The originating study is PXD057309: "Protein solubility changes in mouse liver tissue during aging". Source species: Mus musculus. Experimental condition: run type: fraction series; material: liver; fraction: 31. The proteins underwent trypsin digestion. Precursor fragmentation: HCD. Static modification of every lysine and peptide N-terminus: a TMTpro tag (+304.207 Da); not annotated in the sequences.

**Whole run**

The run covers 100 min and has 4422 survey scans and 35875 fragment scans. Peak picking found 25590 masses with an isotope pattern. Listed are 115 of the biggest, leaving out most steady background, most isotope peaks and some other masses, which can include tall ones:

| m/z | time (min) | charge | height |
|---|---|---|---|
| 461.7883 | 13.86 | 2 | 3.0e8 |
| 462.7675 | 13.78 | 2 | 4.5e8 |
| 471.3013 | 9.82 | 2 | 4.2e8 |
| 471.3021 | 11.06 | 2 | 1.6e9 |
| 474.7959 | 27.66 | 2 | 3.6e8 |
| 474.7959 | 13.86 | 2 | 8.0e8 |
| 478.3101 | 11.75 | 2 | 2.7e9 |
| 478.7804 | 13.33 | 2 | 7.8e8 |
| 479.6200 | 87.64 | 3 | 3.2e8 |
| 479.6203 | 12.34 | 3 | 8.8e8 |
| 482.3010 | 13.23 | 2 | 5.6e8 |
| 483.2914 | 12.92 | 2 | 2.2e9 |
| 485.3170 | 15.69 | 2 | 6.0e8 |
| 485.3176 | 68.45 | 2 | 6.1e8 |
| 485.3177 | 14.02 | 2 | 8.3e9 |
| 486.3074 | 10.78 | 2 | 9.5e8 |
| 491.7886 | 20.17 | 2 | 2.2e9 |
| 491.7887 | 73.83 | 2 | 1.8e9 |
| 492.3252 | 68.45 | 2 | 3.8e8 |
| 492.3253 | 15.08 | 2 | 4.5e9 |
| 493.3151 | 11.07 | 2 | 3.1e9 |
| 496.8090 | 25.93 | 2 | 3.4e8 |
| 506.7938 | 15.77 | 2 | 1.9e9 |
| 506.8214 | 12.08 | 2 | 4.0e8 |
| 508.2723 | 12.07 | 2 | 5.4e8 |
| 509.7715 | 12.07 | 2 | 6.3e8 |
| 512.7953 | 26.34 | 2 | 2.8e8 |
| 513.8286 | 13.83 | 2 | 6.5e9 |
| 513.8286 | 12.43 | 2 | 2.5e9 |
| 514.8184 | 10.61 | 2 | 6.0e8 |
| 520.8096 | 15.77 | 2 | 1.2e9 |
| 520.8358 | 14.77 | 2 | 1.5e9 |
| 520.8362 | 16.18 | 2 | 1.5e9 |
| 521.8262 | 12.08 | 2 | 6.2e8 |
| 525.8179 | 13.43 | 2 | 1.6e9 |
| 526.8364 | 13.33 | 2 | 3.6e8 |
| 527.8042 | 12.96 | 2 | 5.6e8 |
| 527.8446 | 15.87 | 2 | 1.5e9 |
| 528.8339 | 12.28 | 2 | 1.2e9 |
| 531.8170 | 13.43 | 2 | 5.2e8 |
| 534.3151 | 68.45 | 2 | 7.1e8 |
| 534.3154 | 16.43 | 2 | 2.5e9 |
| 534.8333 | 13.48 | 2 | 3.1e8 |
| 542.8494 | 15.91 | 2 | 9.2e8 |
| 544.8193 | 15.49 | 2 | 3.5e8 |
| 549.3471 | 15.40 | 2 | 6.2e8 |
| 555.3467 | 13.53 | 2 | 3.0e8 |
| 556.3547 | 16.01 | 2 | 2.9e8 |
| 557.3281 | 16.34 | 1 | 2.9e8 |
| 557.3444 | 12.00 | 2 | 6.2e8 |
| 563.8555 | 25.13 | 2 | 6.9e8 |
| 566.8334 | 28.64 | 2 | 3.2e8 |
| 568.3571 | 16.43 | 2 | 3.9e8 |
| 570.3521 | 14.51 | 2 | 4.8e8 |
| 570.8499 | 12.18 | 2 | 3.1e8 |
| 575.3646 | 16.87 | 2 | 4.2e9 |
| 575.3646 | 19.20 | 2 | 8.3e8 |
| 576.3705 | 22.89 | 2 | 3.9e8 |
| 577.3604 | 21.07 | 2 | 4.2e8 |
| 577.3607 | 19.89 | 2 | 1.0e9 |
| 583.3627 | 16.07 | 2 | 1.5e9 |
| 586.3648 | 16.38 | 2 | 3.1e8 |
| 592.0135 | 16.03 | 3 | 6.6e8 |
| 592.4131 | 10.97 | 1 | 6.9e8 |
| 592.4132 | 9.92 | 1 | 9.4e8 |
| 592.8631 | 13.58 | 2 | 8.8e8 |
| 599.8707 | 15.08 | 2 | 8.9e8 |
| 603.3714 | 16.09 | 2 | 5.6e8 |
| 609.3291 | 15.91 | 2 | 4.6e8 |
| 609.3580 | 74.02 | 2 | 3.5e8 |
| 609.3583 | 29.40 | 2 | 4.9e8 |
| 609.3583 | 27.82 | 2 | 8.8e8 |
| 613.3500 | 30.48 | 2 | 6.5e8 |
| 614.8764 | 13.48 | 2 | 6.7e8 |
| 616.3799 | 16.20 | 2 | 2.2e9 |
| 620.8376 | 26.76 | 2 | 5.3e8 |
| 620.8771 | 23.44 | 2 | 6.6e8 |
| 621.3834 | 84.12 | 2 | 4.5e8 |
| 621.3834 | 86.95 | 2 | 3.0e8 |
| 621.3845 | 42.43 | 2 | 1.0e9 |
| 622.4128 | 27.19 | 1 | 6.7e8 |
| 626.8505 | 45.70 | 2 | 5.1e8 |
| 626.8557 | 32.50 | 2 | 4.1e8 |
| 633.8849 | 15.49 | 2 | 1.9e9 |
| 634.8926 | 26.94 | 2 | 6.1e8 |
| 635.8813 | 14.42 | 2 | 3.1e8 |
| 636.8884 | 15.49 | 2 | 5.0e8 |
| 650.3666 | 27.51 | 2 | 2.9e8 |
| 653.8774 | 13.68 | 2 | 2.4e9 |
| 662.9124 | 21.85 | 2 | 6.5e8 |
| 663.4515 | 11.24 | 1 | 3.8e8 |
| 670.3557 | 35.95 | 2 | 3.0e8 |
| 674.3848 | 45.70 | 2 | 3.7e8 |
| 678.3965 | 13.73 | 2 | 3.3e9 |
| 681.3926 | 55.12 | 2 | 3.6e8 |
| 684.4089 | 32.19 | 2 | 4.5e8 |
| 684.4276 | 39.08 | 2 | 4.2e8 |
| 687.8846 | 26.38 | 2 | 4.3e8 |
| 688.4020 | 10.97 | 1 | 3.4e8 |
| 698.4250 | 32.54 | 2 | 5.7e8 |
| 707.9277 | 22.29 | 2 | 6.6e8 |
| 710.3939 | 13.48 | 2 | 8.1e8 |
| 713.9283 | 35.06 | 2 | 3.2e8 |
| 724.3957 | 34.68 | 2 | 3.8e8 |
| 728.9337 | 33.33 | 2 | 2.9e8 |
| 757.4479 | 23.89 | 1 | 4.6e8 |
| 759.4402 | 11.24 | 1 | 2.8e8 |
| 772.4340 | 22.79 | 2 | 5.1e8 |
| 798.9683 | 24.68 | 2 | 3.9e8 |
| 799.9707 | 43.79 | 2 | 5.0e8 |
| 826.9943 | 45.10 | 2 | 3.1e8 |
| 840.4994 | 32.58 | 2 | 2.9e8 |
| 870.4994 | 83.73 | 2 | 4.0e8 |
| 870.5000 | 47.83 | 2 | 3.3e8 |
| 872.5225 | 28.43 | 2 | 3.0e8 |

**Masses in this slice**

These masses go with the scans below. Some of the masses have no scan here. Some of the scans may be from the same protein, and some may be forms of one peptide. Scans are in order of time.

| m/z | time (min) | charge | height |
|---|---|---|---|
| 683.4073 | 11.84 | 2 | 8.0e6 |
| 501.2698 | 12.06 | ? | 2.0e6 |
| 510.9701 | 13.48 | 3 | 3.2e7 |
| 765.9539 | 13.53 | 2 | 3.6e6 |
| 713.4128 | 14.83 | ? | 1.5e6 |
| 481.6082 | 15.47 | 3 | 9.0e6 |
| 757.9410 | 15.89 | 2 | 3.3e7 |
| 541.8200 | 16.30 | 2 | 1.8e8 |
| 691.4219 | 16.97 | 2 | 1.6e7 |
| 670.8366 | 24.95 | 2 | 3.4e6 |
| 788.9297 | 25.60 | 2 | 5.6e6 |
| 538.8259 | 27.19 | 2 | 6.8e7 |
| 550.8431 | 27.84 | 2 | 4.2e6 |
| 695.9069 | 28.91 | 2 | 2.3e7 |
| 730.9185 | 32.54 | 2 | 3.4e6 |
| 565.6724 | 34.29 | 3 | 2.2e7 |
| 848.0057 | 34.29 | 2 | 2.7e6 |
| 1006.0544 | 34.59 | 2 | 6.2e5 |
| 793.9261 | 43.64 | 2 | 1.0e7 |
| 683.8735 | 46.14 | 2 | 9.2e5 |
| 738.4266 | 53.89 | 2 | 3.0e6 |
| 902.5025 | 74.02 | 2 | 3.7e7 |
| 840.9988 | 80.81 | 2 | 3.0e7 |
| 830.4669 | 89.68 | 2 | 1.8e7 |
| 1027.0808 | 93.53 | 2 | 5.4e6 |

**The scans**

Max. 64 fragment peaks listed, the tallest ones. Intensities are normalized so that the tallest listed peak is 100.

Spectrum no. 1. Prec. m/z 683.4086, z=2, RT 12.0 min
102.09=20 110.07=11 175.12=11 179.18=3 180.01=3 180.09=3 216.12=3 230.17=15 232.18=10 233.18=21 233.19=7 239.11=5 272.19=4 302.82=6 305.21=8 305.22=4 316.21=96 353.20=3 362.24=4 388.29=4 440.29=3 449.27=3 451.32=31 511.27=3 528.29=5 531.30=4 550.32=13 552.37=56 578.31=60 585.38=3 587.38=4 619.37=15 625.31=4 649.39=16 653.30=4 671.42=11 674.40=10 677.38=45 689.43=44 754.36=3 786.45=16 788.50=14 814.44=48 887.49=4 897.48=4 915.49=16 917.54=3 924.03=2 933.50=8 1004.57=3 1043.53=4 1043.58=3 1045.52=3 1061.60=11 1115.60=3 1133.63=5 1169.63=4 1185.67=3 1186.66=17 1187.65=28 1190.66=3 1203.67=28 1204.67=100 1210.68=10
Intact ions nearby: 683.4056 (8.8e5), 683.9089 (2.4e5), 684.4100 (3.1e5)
Matched peaks:
  451.32 y1 +K
  552.37 y2 +T
  689.43 y3 +H
  788.50 y4 +V
  917.54 y5 +E
  1004.57 y6 +S
  362.24 b1 +G
  449.27 b2 +S
  578.31 b3 +E
  677.38 b4 +V
  814.44 b5 +H
  915.49 b6 +T
  671.42 y3-H2O
  897.48 b6-H2O
  550.32 a3
  649.39 a4
  786.45 a5
  887.49 a6
  674.40 parent-H2O^2+
  239.11 internal HT
  110.07 Imm-H
  305.21 intact tag
Proposed peptide: GSEVHTK
ID confidence: 99%

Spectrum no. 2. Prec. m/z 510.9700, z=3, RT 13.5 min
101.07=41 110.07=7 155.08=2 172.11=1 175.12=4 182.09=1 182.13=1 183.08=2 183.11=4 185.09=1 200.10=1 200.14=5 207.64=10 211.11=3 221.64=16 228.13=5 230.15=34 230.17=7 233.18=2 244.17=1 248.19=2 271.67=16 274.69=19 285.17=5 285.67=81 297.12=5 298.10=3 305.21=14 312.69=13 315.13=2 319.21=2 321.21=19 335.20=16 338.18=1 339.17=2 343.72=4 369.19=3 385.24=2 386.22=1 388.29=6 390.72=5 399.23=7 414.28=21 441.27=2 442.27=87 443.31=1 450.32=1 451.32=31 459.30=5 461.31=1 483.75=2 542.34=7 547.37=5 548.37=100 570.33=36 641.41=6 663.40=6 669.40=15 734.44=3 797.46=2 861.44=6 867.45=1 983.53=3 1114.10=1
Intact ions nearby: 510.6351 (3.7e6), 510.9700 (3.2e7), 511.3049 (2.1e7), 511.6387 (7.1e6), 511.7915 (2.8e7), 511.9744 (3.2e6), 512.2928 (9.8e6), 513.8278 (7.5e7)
Matched peaks:
  451.32 y1 +K
  548.37 y2 +P
  274.69 y2^2+
  663.40 y3 +D
  734.44 y4 +A
  442.27 b1 +H
  221.64 b1^2+
  570.33 b2 +Q
  285.67 b2^2+
  669.40 b3 +V
  335.20 b3^2+
  797.46 b4 +Q
  399.23 b4^2+
  983.53 b6 +AD
  390.72 b4-NH3^2+
  483.75 b6-NH3^2+
  414.28 a1
  542.34 a2
  641.41 a3
  172.11 internal QA-CO
  200.10 internal QA
  200.14 internal QV-CO
  228.13 internal QV
  315.13 internal QAD
  101.07 Imm-Q
  110.07 Imm-H
  305.21 intact tag
Proposed peptide: HQVQADPK
ID confidence: 99%

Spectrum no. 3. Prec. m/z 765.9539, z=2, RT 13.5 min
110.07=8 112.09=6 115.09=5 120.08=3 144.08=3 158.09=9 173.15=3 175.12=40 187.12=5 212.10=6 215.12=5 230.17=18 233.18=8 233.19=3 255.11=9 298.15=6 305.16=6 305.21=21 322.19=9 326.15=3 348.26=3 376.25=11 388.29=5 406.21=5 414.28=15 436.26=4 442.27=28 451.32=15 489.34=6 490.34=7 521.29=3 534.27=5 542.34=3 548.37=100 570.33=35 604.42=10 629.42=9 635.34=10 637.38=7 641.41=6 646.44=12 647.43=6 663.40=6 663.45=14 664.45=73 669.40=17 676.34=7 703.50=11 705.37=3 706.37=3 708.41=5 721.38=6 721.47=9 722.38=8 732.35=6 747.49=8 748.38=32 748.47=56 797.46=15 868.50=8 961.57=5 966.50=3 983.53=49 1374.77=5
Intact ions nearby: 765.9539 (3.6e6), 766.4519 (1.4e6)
Same neutral mass as scan 2, at another charge and at about the same time. Shared peaks include that scan's b1, b2, b3, b4, b6, y1, y2 and y3.
Matched peaks:
  451.32 y1 +K
  548.37 y2 +P
  663.40 y3 +D
  961.57 y6 +VQA
  442.27 b1 +H
  570.33 b2 +Q
  669.40 b3 +V
  797.46 b4 +Q
  868.50 b5 +A
  983.53 b6 +D
  966.50 b6-NH3
  414.28 a1
  542.34 a2
  641.41 a3
  110.07 Imm-H
  305.21 intact tag
Proposed peptide: HQVQADPK
ID confidence: 99%

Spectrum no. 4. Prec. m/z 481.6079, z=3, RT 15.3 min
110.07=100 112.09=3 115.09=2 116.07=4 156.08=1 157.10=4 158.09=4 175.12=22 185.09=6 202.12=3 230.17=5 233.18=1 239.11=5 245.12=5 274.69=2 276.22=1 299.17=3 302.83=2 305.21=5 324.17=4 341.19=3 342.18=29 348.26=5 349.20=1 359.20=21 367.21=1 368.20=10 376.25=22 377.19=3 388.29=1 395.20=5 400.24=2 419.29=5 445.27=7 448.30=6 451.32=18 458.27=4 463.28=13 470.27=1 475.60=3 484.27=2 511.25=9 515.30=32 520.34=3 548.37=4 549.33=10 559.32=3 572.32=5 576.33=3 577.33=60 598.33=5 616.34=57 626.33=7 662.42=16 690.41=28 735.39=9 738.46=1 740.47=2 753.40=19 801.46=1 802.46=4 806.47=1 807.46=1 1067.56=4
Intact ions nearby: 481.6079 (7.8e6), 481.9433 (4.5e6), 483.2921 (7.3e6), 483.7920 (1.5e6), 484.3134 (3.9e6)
Matched peaks:
  175.12 y1 +R
  359.20 y3 +PS
  458.27 y4 +V
  515.30 y5 +G
  616.34 y6 +T
  753.40 y7 +H
  1067.56 y10 +SNL
  376.25 b1 +A
  463.28 b2 +S
  577.33 b3 +N
  690.41 b4 +L
  158.09 y1-NH3
  245.12 y2-NH3
  341.19 y3-H2O
  342.18 y3-NH3
  598.33 y6-H2O
  735.39 y7-H2O
  368.20 y7-H2O^2+
  445.27 b2-H2O
  559.32 b3-H2O
  484.27 b7-H2O^2+
  348.26 a1
  549.33 a3
  662.42 a4
  475.60 parent-H2O^3+
  157.10 internal GV
  185.09 internal PS
  239.11 internal HT
  395.20 internal HTGV
  110.07 Imm-H
  112.09 Imm-R-NH3
  305.21 intact tag
Proposed peptide: ASNLHTGVPSR
ID confidence: 99%

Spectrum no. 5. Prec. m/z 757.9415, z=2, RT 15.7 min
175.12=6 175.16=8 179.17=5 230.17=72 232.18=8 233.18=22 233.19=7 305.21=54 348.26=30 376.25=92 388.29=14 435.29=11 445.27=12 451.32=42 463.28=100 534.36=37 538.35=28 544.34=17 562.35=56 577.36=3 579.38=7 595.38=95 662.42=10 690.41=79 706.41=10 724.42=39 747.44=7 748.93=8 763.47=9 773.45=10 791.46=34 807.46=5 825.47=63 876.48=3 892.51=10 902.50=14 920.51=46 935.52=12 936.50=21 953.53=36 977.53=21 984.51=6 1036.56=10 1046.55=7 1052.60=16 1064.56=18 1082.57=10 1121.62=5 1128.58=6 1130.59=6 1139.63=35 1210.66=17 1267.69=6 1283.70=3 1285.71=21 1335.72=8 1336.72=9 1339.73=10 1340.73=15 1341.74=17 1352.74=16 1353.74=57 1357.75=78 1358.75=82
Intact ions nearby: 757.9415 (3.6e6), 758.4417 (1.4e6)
Matched peaks:
  451.32 y1 +K
  538.35 y2 +S
  595.38 y3 +G
  724.42 y4 +E
  825.47 y5 +T
  953.53 y6 +Q
  1052.60 y7 +V
  1139.63 y8 +S
  376.25 b1 +A
  463.28 b2 +S
  562.35 b3 +V
  690.41 b4 +Q
  791.46 b5 +T
  920.51 b6 +E
  977.53 b7 +G
  1064.56 b8 +S
  577.36 y3-H2O
  706.41 y4-H2O
  807.46 y5-H2O
  935.52 y6-H2O
  936.50 y6-NH3
  1121.62 y8-H2O
  445.27 b2-H2O
  544.34 b3-H2O
  773.45 b5-H2O
  902.50 b6-H2O
  1046.55 b8-H2O
  348.26 a1
  435.29 a2
  534.36 a3
  662.42 a4
  763.47 a5
  892.51 a6
  1036.56 a8
  748.93 parent-H2O^2+
  305.21 intact tag
Proposed peptide: ASVQTEGSK
ID confidence: 99%

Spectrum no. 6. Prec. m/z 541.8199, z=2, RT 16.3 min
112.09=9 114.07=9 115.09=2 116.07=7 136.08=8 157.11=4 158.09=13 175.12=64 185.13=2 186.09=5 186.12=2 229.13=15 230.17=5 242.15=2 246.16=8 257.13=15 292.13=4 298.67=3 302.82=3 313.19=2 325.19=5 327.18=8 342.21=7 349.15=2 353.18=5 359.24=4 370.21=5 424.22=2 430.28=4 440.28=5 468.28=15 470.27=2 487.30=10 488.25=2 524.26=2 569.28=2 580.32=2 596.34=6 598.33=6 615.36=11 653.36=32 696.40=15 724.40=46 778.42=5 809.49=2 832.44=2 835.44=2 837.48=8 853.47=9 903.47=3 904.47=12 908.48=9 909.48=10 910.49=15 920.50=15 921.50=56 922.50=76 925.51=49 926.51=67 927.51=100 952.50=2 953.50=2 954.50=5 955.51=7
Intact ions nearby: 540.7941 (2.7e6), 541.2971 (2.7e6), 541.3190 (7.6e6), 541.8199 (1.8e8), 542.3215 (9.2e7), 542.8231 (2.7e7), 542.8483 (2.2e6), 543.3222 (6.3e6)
Matched peaks:
  175.12 y1 +R
  246.16 y2 +A
  359.24 y3 +I
  430.28 y4 +A
  487.30 y5 +G
  615.36 y6 +Q
  468.28 b1 +Y
  596.34 b2 +Q
  653.36 b3 +G
  724.40 b4 +A
  837.48 b5 +I
  157.11 y1-H2O
  158.09 y1-NH3
  229.13 y2-NH3
  342.21 y3-NH3
  470.27 y5-NH3
  598.33 y6-NH3
  440.28 a1
  696.40 a4
  809.49 a5
  242.15 internal GAI
  257.13 internal QGA
  313.19 internal GAIA
  370.21 internal QGAI
  112.09 Imm-R-NH3
  136.08 Imm-Y
Proposed peptide: YQGAIAR
ID confidence: 99%

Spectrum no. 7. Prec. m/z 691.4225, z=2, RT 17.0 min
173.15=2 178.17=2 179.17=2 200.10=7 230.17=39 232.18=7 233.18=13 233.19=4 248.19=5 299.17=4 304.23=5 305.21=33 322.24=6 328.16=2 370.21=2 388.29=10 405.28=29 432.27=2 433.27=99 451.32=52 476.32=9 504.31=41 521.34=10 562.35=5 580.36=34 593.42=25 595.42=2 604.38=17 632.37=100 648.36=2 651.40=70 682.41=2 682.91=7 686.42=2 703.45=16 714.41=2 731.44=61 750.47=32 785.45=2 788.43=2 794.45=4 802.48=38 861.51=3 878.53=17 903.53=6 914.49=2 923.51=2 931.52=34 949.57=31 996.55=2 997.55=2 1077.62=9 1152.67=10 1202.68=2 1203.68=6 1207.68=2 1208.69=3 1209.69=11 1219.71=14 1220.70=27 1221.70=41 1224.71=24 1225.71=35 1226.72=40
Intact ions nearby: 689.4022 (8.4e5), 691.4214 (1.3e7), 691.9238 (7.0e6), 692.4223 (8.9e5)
Matched peaks:
  451.32 y1 +K
  580.36 y2 +E
  651.40 y3 +A
  750.47 y4 +V
  878.53 y5 +Q
  949.57 y6 +A
  433.27 b1 +Q
  504.31 b2 +A
  632.37 b3 +Q
  731.44 b4 +V
  802.48 b5 +A
  931.52 b6 +E
  562.35 y2-H2O
  861.51 y5-NH3
  714.41 b4-NH3
  785.45 b5-NH3
  914.49 b6-NH3
  405.28 a1
  476.32 a2
  604.38 a3
  703.45 a4
  903.53 a6
  682.41 parent-H2O^2+
  682.91 parent-NH3^2+
  200.10 internal AQ
  299.17 internal AQV
  370.21 internal AQVA
  305.21 intact tag
Proposed peptide: QAQVAEK
ID confidence: 99%

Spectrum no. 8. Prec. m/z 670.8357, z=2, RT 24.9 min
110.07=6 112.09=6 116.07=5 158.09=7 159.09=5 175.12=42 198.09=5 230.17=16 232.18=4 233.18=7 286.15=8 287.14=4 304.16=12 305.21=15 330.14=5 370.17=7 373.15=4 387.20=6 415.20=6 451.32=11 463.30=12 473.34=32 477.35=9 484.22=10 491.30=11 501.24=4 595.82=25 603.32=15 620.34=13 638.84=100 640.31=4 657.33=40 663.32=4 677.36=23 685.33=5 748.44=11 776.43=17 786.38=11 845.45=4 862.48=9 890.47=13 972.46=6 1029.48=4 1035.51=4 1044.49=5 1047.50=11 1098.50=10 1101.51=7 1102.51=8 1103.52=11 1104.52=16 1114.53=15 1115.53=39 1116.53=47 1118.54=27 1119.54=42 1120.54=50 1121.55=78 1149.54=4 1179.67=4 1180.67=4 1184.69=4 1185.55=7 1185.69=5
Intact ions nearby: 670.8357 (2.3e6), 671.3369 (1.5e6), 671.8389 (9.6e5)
Matched peaks:
  175.12 y1 +R
  304.16 y2 +E
  491.30 b1 +W
  620.34 b2 +E
  677.36 b3 +G
  776.43 b4 +V
  890.47 b5 +N
  158.09 y1-NH3
  286.15 y2-H2O
  287.14 y2-NH3
  387.20 y3-CH4SO
  501.24 y4-CH4SO
  657.33 y6-CH4SO
  786.38 y7-CH4SO
  463.30 a1
  748.44 a4
  862.48 a5
  638.84 parent-CH4SO^2+
  112.09 Imm-R-NH3
  159.09 Imm-W
  305.21 intact tag
Proposed peptide: WEGVNM(+15.99)ER
ID confidence: 99%

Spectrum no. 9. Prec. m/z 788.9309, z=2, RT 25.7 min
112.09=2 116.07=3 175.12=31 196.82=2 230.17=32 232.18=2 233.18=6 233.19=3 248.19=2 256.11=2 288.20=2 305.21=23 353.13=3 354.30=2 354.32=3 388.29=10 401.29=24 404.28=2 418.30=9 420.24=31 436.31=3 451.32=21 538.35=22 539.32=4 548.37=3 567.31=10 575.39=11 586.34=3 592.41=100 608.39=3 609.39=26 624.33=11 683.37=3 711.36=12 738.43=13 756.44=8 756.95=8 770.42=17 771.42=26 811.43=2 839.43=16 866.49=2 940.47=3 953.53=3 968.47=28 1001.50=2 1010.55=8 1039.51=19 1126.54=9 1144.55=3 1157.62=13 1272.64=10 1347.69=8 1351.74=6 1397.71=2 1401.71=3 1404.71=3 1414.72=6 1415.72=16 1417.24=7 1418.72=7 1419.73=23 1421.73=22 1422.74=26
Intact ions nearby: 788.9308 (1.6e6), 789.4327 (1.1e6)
Matched peaks:
  451.32 y1 +K
  538.35 y2 +S
  609.39 y3 +A
  738.43 y4 +E
  866.49 y5 +Q
  953.53 y6 +S
  1010.55 y7 +G
  1157.62 y8 +F
  420.24 b1 +D
  567.31 b2 +F
  624.33 b3 +G
  711.36 b4 +S
  839.43 b5 +Q
  968.47 b6 +E
  1039.51 b7 +A
  1126.54 b8 +S
  539.32 a2
  683.37 a4
  811.43 a5
  940.47 a6
  305.21 intact tag
Proposed peptide: DFGSQEASK
ID confidence: 99%

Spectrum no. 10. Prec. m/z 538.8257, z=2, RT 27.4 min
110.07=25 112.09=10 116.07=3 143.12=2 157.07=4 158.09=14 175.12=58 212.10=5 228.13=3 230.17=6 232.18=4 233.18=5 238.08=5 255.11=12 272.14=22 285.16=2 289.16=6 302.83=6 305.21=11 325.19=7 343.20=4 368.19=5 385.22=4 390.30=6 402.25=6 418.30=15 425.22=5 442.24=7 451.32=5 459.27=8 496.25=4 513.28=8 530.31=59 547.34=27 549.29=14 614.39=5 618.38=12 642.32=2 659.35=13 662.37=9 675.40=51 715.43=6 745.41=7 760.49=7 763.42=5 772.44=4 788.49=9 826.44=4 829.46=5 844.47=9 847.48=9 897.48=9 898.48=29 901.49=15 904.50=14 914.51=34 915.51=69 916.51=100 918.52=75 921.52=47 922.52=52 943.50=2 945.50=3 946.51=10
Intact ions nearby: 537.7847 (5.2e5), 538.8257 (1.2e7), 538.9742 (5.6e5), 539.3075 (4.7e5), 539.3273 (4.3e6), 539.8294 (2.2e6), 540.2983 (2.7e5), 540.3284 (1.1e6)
Matched peaks:
  175.12 y1 +R
  289.16 y2 +N
  402.25 y3 +L
  459.27 y4 +G
  530.31 y5 +A
  659.35 y6 +E
  418.30 b1 +L
  547.34 b2 +E
  618.38 b3 +A
  675.40 b4 +G
  788.49 b5 +L
  158.09 y1-NH3
  272.14 y2-NH3
  385.22 y3-NH3
  442.24 y4-NH3
  513.28 y5-NH3
  642.32 y6-NH3
  390.30 a1
  760.49 a5
  285.16 internal GLN
  112.09 Imm-R-NH3
  305.21 intact tag
Proposed peptide: LEAGLNR
ID confidence: 99%

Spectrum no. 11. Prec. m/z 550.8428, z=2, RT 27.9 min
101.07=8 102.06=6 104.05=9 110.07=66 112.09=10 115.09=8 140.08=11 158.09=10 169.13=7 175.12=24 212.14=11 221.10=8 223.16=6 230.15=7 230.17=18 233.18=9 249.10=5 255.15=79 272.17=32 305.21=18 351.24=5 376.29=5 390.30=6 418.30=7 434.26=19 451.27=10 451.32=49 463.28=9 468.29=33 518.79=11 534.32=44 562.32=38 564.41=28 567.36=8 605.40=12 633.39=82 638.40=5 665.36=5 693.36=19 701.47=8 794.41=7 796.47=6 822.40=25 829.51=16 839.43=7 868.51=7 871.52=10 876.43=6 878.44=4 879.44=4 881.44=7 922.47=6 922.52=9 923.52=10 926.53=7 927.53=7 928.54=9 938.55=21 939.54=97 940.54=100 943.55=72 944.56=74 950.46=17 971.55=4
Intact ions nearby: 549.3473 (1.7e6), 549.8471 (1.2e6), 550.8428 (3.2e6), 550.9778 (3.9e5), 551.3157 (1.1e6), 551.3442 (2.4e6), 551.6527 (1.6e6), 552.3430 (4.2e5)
Matched peaks:
  175.12 y1 +R
  272.17 y2 +P
  468.29 y4 +PV
  567.36 y5 +V
  638.40 y6 +A
  463.28 b2 +GT
  534.32 b3 +A
  633.39 b4 +V
  829.51 b6 +PV
  158.09 y1-NH3
  255.15 y2-NH3
  451.27 y4-NH3
  605.40 a4
  112.09 Imm-R-NH3
  305.21 intact tag
Proposed peptide: GTAVPVPR
ID confidence: 99%

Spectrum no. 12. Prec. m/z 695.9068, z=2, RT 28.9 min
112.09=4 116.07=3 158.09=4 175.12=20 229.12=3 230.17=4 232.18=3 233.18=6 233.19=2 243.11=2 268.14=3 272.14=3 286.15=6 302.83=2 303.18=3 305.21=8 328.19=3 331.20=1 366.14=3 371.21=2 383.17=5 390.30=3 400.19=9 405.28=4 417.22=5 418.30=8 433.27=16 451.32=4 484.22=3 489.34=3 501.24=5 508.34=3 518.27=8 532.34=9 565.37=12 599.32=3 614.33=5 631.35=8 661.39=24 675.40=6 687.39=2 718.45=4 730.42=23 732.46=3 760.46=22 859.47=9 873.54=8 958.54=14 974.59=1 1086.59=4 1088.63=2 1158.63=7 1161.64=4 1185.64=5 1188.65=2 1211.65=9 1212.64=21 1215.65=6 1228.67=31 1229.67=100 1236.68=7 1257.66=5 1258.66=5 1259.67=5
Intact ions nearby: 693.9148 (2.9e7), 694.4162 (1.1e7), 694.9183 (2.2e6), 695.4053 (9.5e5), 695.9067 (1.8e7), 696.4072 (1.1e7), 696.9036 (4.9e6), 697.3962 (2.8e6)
Matched peaks:
  175.12 y1 +R
  303.18 y2 +Q
  417.22 y3 +N
  518.27 y4 +T
  631.35 y5 +L
  730.42 y6 +V
  859.47 y7 +E
  958.54 y8 +V
  433.27 b1 +Q
  532.34 b2 +V
  661.39 b3 +E
  760.46 b4 +V
  873.54 b5 +L
  974.59 b6 +T
  1088.63 b7 +N
  158.09 y1-NH3
  286.15 y2-NH3
  400.19 y3-NH3
  501.24 y4-NH3
  614.33 y5-NH3
  405.28 a1
  732.46 a4
  687.39 parent-NH3^2+
  328.19 internal VEV
  112.09 Imm-R-NH3
  305.21 intact tag
Proposed peptide: QVEVLTNQR
ID confidence: 99%

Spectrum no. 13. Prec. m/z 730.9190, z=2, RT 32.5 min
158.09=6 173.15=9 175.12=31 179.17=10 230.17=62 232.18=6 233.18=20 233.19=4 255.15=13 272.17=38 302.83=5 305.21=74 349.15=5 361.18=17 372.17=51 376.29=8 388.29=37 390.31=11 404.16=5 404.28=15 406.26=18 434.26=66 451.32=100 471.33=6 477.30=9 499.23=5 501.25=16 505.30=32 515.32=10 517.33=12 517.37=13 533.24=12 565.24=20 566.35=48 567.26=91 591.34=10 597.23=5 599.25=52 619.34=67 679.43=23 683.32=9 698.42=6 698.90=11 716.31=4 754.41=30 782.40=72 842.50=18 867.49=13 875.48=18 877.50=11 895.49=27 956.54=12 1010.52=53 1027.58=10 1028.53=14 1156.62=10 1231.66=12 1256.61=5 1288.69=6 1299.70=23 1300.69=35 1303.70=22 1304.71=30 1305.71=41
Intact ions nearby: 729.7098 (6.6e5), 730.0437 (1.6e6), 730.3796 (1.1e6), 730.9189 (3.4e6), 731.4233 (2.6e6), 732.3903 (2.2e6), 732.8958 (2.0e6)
Matched peaks:
  451.32 y1 +K
  566.35 y2 +D
  679.43 y3 +I
  842.50 y4 +Y
  956.54 y5 +N
  1027.58 y6 +A
  434.26 b1 +E
  505.30 b2 +A
  619.34 b3 +N
  782.40 b4 +Y
  895.49 b5 +I
  1010.52 b6 +D
  406.26 a1
  477.30 a2
  591.34 a3
  754.41 a4
  867.49 a5
  349.15 internal ANY
  305.21 intact tag
Proposed peptide: EANYIDK
ID confidence: 99%

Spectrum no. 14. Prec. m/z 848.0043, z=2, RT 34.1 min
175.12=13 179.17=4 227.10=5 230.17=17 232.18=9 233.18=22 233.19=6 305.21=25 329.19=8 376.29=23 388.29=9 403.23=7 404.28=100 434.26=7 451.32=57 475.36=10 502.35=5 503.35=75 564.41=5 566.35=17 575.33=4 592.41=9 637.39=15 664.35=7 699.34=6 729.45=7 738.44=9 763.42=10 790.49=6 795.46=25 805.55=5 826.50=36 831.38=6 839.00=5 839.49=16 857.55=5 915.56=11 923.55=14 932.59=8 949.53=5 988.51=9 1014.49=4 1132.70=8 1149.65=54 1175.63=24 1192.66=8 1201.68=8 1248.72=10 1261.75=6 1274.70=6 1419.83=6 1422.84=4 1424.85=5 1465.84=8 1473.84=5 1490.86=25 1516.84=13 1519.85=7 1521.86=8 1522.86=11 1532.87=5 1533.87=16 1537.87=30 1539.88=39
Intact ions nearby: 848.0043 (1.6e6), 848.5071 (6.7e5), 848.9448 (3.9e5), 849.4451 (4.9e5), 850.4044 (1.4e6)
Matched peaks:
  566.35 y2 +KD
  932.59 y5 +PLR
  1132.70 y7 +TV
  1261.75 y8 +E
  434.26 b1 +E
  664.35 b3 +ET
  763.42 b4 +V
  915.56 y5-NH3
  839.00 parent-H2O^2+
  839.49 parent-NH3^2+
  305.21 intact tag
Proposed peptide: EETVPLRKD
ID confidence: 90%

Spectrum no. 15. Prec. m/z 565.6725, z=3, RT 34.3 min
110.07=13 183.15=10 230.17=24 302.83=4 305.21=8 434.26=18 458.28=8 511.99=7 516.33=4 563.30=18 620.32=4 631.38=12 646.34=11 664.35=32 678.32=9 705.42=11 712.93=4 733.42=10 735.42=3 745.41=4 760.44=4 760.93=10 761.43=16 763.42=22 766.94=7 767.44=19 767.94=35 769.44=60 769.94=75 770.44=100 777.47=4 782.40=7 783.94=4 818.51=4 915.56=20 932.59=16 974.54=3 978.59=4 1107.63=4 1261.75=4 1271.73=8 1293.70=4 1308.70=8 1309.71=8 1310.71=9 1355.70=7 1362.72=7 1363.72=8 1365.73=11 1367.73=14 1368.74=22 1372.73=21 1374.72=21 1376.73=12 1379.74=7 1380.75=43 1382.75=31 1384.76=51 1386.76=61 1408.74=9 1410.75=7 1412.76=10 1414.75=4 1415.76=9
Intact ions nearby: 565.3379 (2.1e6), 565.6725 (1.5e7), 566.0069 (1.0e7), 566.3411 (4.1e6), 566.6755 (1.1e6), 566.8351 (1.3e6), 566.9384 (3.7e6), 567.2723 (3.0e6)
Same neutral mass as scan 14, in a different charge state and at about the same time. Shared peaks include scan 14's b1, b3, b4, y5 and y8.
Matched peaks:
  932.59 y5
  516.33 y6^2+ +V
  1261.75 y8 +ET
  631.38 y8^2+
  434.26 b1 +E
  563.30 b2 +E
  664.35 b3 +T
  763.42 b4 +V
  705.42 y3-NH3
  818.51 y4-NH3
  915.56 y5-NH3
  458.28 y5-NH3^2+
  646.34 b3-H2O
  745.41 b4-H2O
  735.42 a4
  305.21 intact tag
Proposed peptide: EETVPLRKD
ID confidence: 95%

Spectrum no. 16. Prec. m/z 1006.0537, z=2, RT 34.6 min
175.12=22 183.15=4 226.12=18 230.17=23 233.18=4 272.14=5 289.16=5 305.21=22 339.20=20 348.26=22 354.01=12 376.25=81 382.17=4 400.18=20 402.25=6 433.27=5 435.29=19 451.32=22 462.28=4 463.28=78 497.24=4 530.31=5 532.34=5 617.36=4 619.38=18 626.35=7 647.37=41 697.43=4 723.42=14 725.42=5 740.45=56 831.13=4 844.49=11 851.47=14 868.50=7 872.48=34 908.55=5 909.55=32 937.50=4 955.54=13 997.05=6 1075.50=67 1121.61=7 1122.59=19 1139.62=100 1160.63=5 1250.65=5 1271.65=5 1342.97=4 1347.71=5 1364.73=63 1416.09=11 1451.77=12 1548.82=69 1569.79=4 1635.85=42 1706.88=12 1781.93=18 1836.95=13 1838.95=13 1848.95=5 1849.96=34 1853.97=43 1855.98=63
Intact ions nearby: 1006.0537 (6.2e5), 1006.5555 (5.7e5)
Matched peaks:
  175.12 y1 +R
  289.16 y2 +N
  402.25 y3 +I
  530.31 y4 +Q
  740.45 y6 +PL
  868.50 y7 +Q
  955.54 y8 +S
  1139.62 y10 +PS
  1364.73 y12 +PQ
  1451.77 y13 +S
  1548.82 y14 +P
  1635.85 y15 +S
  376.25 b1 +A
  463.28 b2 +S
  647.37 b4 +PS
  872.48 b6 +PQ
  1271.65 b10
  272.14 y2-NH3
  723.42 y6-NH3
  851.47 y7-NH3
  1121.61 y10-H2O
  1122.59 y10-NH3
  1250.65 y11-NH3
  1347.71 y12-NH3
  348.26 a1
  435.29 a2
  532.34 a3
  619.38 a4
  844.49 a6
  997.05 parent-H2O^2+
  226.12 internal PQ
  339.20 internal QPL
  400.18 internal QPSS
  497.24 internal PQPSS
  305.21 intact tag
Proposed peptide: ASPSPQPSSQPLQINR
ID confidence: 99%

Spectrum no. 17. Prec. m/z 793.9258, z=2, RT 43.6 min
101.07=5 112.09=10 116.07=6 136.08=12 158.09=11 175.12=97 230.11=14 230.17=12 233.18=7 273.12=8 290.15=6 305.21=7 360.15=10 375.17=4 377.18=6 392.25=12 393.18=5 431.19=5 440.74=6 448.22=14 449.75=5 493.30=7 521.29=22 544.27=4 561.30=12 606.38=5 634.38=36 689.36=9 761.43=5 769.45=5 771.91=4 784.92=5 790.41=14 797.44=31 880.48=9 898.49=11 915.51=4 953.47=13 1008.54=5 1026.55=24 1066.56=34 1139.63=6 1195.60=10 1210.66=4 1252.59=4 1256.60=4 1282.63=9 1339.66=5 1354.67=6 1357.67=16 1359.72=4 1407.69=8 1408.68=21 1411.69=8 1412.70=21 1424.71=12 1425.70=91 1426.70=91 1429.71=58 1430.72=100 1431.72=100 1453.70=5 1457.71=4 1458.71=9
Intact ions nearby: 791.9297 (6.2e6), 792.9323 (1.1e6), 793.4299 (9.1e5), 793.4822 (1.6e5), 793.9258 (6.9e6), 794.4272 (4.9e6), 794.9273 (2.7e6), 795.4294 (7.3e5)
Matched peaks:
  175.12 y1 +R
  290.15 y2 +D
  377.18 y3 +S
  448.22 y4 +A
  561.30 y5 +I
  689.36 y6 +Q
  790.41 y7 +T
  953.47 y8 +Y
  1066.56 y9 +L
  1195.60 y10 +E
  392.25 b1 +S
  521.29 b2 +E
  634.38 b3 +L
  797.44 b4 +Y
  898.49 b5 +T
  1026.55 b6 +Q
  1139.63 b7 +I
  1210.66 b8 +A
  158.09 y1-NH3
  273.12 y2-NH3
  360.15 y3-NH3
  431.19 y4-NH3
  544.27 y5-NH3
  880.48 b5-H2O
  1008.54 b6-H2O
  493.30 a2
  606.38 a3
  769.45 a4
  784.92 parent-H2O^2+
  230.11 internal TQ
  375.17 internal YTQ-H2O
  393.18 internal YTQ
  101.07 Imm-Q
  112.09 Imm-R-NH3
  136.08 Imm-Y
  305.21 intact tag
Proposed peptide: SELYTQIASDR
ID confidence: 99%

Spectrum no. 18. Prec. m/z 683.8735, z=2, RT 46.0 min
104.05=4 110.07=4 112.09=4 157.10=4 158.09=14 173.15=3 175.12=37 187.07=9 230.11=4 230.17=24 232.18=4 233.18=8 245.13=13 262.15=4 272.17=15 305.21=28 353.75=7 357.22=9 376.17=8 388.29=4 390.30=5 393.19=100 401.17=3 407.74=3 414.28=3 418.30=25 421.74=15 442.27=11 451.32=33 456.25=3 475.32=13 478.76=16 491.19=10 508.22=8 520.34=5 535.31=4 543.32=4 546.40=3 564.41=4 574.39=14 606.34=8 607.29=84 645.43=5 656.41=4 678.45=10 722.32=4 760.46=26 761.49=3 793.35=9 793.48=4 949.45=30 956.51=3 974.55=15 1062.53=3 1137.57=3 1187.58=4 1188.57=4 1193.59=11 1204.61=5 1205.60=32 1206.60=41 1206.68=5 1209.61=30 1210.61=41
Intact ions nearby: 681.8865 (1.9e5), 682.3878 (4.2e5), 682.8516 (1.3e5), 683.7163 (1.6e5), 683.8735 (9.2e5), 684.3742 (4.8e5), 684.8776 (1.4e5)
Matched peaks:
  175.12 y1 +R
  262.15 y2 +S
  393.19 y3 +M
  508.22 y4 +D
  607.29 y5 +V
  722.32 y6 +D
  793.35 y7 +A
  949.45 y9 +GV
  418.30 b1 +I
  475.32 b2 +G
  574.39 b3 +V
  645.43 b4 +A
  760.46 b5 +D
  974.55 b7 +VD
  158.09 y1-NH3
  245.13 y2-NH3
  376.17 y3-NH3
  491.19 y4-NH3
  390.30 a1
  546.40 a3
  157.10 internal GV
  187.07 internal AD
  401.17 internal ADVD
  104.05 Imm-M
  112.09 Imm-R-NH3
  305.21 intact tag
Proposed peptide: IGVADVDMSR
ID confidence: 99%

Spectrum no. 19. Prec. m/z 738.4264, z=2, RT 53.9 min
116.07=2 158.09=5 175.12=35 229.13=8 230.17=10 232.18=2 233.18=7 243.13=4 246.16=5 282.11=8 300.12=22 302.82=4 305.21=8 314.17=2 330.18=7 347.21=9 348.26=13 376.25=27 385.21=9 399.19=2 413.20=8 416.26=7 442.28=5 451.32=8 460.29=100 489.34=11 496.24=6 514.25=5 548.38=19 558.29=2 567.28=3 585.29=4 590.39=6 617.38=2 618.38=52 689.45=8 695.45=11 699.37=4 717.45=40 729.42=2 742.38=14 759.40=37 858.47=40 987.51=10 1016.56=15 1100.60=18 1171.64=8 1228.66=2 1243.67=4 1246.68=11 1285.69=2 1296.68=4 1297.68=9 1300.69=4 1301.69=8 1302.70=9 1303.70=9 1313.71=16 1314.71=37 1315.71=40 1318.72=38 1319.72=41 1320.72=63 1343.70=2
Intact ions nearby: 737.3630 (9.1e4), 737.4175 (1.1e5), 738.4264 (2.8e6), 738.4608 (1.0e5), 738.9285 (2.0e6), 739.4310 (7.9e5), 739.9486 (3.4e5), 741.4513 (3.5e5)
Matched peaks:
  175.12 y1 +R
  246.16 y2 +A
  347.21 y3 +T
  460.29 y4 +I
  759.40 y7 +PSD
  858.47 y8 +V
  987.51 y9 +E
  1100.60 y10 +L
  376.25 b1 +A
  489.34 b2 +L
  618.38 b3 +E
  717.45 b4 +V
  1016.56 b7 +PSD
  158.09 y1-NH3
  229.13 y2-NH3
  330.18 y3-NH3
  442.28 y4-H2O
  558.29 y5-NH3
  742.38 y7-NH3
  348.26 a1
  590.39 a3
  689.45 a4
  729.42 parent-H2O^2+
  243.13 internal LE
  282.11 internal PSD-H2O
  300.12 internal PSD
  399.19 internal VPSD
  413.20 internal EVPS
  514.25 internal PSDIT
  585.29 internal PSDITA
  305.21 intact tag
Proposed peptide: ALEVPSDITAR
ID confidence: 99%

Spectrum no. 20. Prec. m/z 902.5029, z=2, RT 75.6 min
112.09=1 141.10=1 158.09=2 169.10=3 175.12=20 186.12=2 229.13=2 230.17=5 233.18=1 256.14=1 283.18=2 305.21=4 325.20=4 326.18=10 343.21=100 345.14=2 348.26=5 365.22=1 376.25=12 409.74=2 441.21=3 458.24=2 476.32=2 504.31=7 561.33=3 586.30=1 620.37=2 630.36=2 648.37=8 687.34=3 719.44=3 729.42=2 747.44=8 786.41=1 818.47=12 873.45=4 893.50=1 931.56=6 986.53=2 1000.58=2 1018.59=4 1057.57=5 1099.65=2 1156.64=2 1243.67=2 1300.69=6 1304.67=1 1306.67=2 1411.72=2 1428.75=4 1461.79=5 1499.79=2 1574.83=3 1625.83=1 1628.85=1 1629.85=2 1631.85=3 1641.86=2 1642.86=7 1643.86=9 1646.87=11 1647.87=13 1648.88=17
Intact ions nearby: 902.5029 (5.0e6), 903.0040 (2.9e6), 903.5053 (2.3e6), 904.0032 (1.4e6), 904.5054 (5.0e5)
Matched peaks:
  175.12 y1 +R
  343.21 y3 +PA
  458.24 y4 +D
  586.30 y5 +Q
  687.34 y6 +T
  786.41 y7 +V
  873.45 y8 +S
  986.53 y9 +L
  1057.57 y10 +A
  1156.64 y11 +V
  1243.67 y12 +S
  1300.69 y13 +G
  1428.75 y14 +Q
  376.25 b1 +A
  504.31 b2 +Q
  561.33 b3 +G
  648.37 b4 +S
  747.44 b5 +V
  818.47 b6 +A
  931.56 b7 +L
  1018.59 b8 +S
  1461.79 b12
  158.09 y1-NH3
  229.13 y2-NH3
  325.20 y3-H2O
  326.18 y3-NH3
  441.21 y4-NH3
  1411.72 y14-NH3
  630.36 b4-H2O
  729.42 b5-H2O
  1000.58 b8-H2O
  1099.65 b9-H2O
  348.26 a1
  476.32 a2
  620.37 a4
  719.44 a5
  893.50 parent-H2O^2+
  141.10 internal PA-CO
  169.10 internal PA
  345.14 internal TQD
  112.09 Imm-R-NH3
  305.21 intact tag
Proposed peptide: AQGSVALSVTQDPAR
ID confidence: 99%

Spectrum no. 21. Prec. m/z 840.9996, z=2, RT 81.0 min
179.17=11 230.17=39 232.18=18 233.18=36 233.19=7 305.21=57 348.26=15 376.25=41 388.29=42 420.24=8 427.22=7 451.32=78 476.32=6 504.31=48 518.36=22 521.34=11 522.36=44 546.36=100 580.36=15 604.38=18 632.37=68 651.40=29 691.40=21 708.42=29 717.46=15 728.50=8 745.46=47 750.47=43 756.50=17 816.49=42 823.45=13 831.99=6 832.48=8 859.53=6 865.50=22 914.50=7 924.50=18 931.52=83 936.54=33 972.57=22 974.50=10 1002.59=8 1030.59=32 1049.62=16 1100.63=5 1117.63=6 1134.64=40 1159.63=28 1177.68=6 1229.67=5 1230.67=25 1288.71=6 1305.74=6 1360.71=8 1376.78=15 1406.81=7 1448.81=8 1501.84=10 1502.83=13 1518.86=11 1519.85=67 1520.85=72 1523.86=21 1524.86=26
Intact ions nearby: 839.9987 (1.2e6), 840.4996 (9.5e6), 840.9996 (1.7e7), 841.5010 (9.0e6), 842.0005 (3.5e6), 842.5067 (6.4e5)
Matched peaks:
  451.32 y1 +K
  522.36 y2 +A
  651.40 y3 +E
  750.47 y4 +V
  865.50 y5 +D
  936.54 y6 +A
  1049.62 y7 +L
  1177.68 y8 +Q
  1305.74 y9 +Q
  376.25 b1 +A
  504.31 b2 +Q
  632.37 b3 +Q
  745.46 b4 +L
  816.49 b5 +A
  931.52 b6 +D
  1030.59 b7 +V
  1159.63 b8 +E
  1230.67 b9 +A
  1288.71 y9-NH3
  914.50 b6-NH3
  348.26 a1
  476.32 a2
  604.38 a3
  717.46 a4
  1002.59 a7
  831.99 parent-H2O^2+
  832.48 parent-NH3^2+
  305.21 intact tag
Proposed peptide: AQQLADVEAK
ID confidence: 99%

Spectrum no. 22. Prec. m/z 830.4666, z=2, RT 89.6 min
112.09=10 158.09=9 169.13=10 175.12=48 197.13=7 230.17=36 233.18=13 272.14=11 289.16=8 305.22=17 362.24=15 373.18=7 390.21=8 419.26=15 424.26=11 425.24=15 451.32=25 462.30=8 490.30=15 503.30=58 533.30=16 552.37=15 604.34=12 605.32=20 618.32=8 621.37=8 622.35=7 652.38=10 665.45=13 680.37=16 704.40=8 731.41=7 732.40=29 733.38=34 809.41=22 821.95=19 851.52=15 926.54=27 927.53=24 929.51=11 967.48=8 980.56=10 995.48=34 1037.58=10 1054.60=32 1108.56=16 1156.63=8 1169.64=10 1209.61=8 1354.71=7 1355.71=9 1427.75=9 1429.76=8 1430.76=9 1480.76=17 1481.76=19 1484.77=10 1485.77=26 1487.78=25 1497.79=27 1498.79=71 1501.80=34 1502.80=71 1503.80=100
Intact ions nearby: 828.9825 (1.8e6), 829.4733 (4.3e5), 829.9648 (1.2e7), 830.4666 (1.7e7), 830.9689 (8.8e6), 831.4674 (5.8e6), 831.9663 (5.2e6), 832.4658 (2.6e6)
Matched peaks:
  451.32 y1 +K
  552.37 y2 +T
  665.45 y3 +I
  851.52 y5 +GE
  980.56 y6 +E
  419.26 b1 +N
  533.30 b2 +N
  680.37 b3 +F
  809.41 b4 +E
  995.48 b6 +GE
  1108.56 b7 +I
  1209.61 b8 +T
  652.38 a3
  967.48 a6
  821.95 parent-NH3^2+
  305.22 intact tag
Proposed peptide: NNFEGEITK
ID confidence: 99%

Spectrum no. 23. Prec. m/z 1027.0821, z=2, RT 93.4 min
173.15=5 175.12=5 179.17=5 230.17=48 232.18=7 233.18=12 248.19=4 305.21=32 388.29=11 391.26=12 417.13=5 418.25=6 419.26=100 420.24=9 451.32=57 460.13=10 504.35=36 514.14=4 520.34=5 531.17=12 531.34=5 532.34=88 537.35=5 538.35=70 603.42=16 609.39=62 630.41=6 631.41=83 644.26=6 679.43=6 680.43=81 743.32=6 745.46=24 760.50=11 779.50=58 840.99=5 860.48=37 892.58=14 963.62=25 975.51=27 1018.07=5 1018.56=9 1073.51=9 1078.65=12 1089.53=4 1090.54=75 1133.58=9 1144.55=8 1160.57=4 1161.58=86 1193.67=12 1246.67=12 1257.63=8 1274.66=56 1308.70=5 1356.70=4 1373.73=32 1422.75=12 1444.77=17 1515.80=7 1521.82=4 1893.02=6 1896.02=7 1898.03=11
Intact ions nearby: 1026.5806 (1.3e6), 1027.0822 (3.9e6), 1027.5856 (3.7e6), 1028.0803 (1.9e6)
Matched peaks:
  451.32 y1 +K
  538.35 y2 +S
  609.39 y3 +A
  680.43 y4 +A
  779.50 y5 +V
  892.58 y6 +I
  963.62 y7 +A
  1078.65 y8 +D
  1193.67 y9 +D
  1308.70 y10 +D
  1422.75 y11 +N
  1521.82 y12 +V
  419.26 b1 +N
  532.34 b2 +L
  631.41 b3 +V
  745.46 b4 +N
  860.48 b5 +D
  975.51 b6 +D
  1090.54 b7 +D
  1161.58 b8 +A
  1274.66 b9 +I
  1373.73 b10 +V
  1444.77 b11 +A
  1515.80 b12 +A
  520.34 y2-H2O
  1073.51 b7-NH3
  1144.55 b8-NH3
  1257.63 b9-NH3
  1356.70 b10-NH3
  391.26 a1
  504.35 a2
  603.42 a3
  1133.58 a8
  1246.67 a9
  1018.07 parent-H2O^2+
  1018.56 parent-NH3^2+
  417.13 internal DDDA
  460.13 internal NDDD
  305.21 intact tag
Proposed peptide: NLVNDDDAIVAASK
ID confidence: 99%

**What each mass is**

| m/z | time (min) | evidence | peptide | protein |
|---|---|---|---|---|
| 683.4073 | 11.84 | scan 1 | GSEVHTK | Des |
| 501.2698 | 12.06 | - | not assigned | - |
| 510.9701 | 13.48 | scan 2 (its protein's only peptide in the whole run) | HQVQADPK | Rusf1 (rests on one peptide) |
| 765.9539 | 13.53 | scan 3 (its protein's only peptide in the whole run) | HQVQADPK | Rusf1 (rests on one peptide) |
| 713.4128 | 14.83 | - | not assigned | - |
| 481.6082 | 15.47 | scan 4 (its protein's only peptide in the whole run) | ASNLHTGVPSR | Igkv15-103 (rests on one peptide) |
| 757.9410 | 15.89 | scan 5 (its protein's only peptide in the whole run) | ASVQTEGSK | Parp3 (rests on one peptide) |
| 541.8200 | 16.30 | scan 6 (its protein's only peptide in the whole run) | YQGAIAR | Acot12 (rests on one peptide) |
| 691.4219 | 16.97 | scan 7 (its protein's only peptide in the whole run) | QAQVAEK | Arfgap2 (rests on one peptide) |
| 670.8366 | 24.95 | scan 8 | WEGVNM(+15.99)ER | Etfdh |
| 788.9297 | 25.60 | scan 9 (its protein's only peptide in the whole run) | DFGSQEASK | Vwa5a (rests on one peptide) |
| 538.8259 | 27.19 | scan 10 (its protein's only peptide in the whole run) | LEAGLNR | Gng5 (rests on one peptide) |
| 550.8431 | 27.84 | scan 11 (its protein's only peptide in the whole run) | GTAVPVPR | Crybg1 (rests on one peptide) |
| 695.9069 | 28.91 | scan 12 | QVEVLTNQR | Des |
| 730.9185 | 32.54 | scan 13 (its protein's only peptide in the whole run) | EANYIDK | Cryz (rests on one peptide) |
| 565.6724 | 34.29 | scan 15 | EETVPLRKD | Psmb1 |
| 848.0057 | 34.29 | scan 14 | EETVPLRKD | Psmb1 |
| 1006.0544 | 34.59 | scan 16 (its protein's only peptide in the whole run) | ASPSPQPSSQPLQINR | Eml4 (rests on one peptide) |
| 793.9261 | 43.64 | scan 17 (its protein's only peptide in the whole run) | SELYTQIASDR | Acot4 (rests on one peptide) |
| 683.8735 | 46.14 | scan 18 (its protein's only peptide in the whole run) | IGVADVDMSR | Spryd4 (rests on one peptide) |
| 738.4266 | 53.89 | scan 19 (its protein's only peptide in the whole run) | ALEVPSDITAR | Grb14 (rests on one peptide) |
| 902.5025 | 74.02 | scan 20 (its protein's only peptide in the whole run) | AQGSVALSVTQDPAR | Haao (rests on one peptide) |
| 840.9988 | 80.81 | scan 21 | AQQLADVEAK | Mvp |
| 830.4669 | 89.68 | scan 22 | NNFEGEITK | P4hb |
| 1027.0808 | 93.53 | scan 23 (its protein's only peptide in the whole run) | NLVNDDDAIVAASK | Ube3a (rests on one peptide) |

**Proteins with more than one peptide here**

- Scans 1 and 12: 2 peptides of Desmin (Des, P31001). These scans cover residues 164-172 and 436-442 of its 469 residues.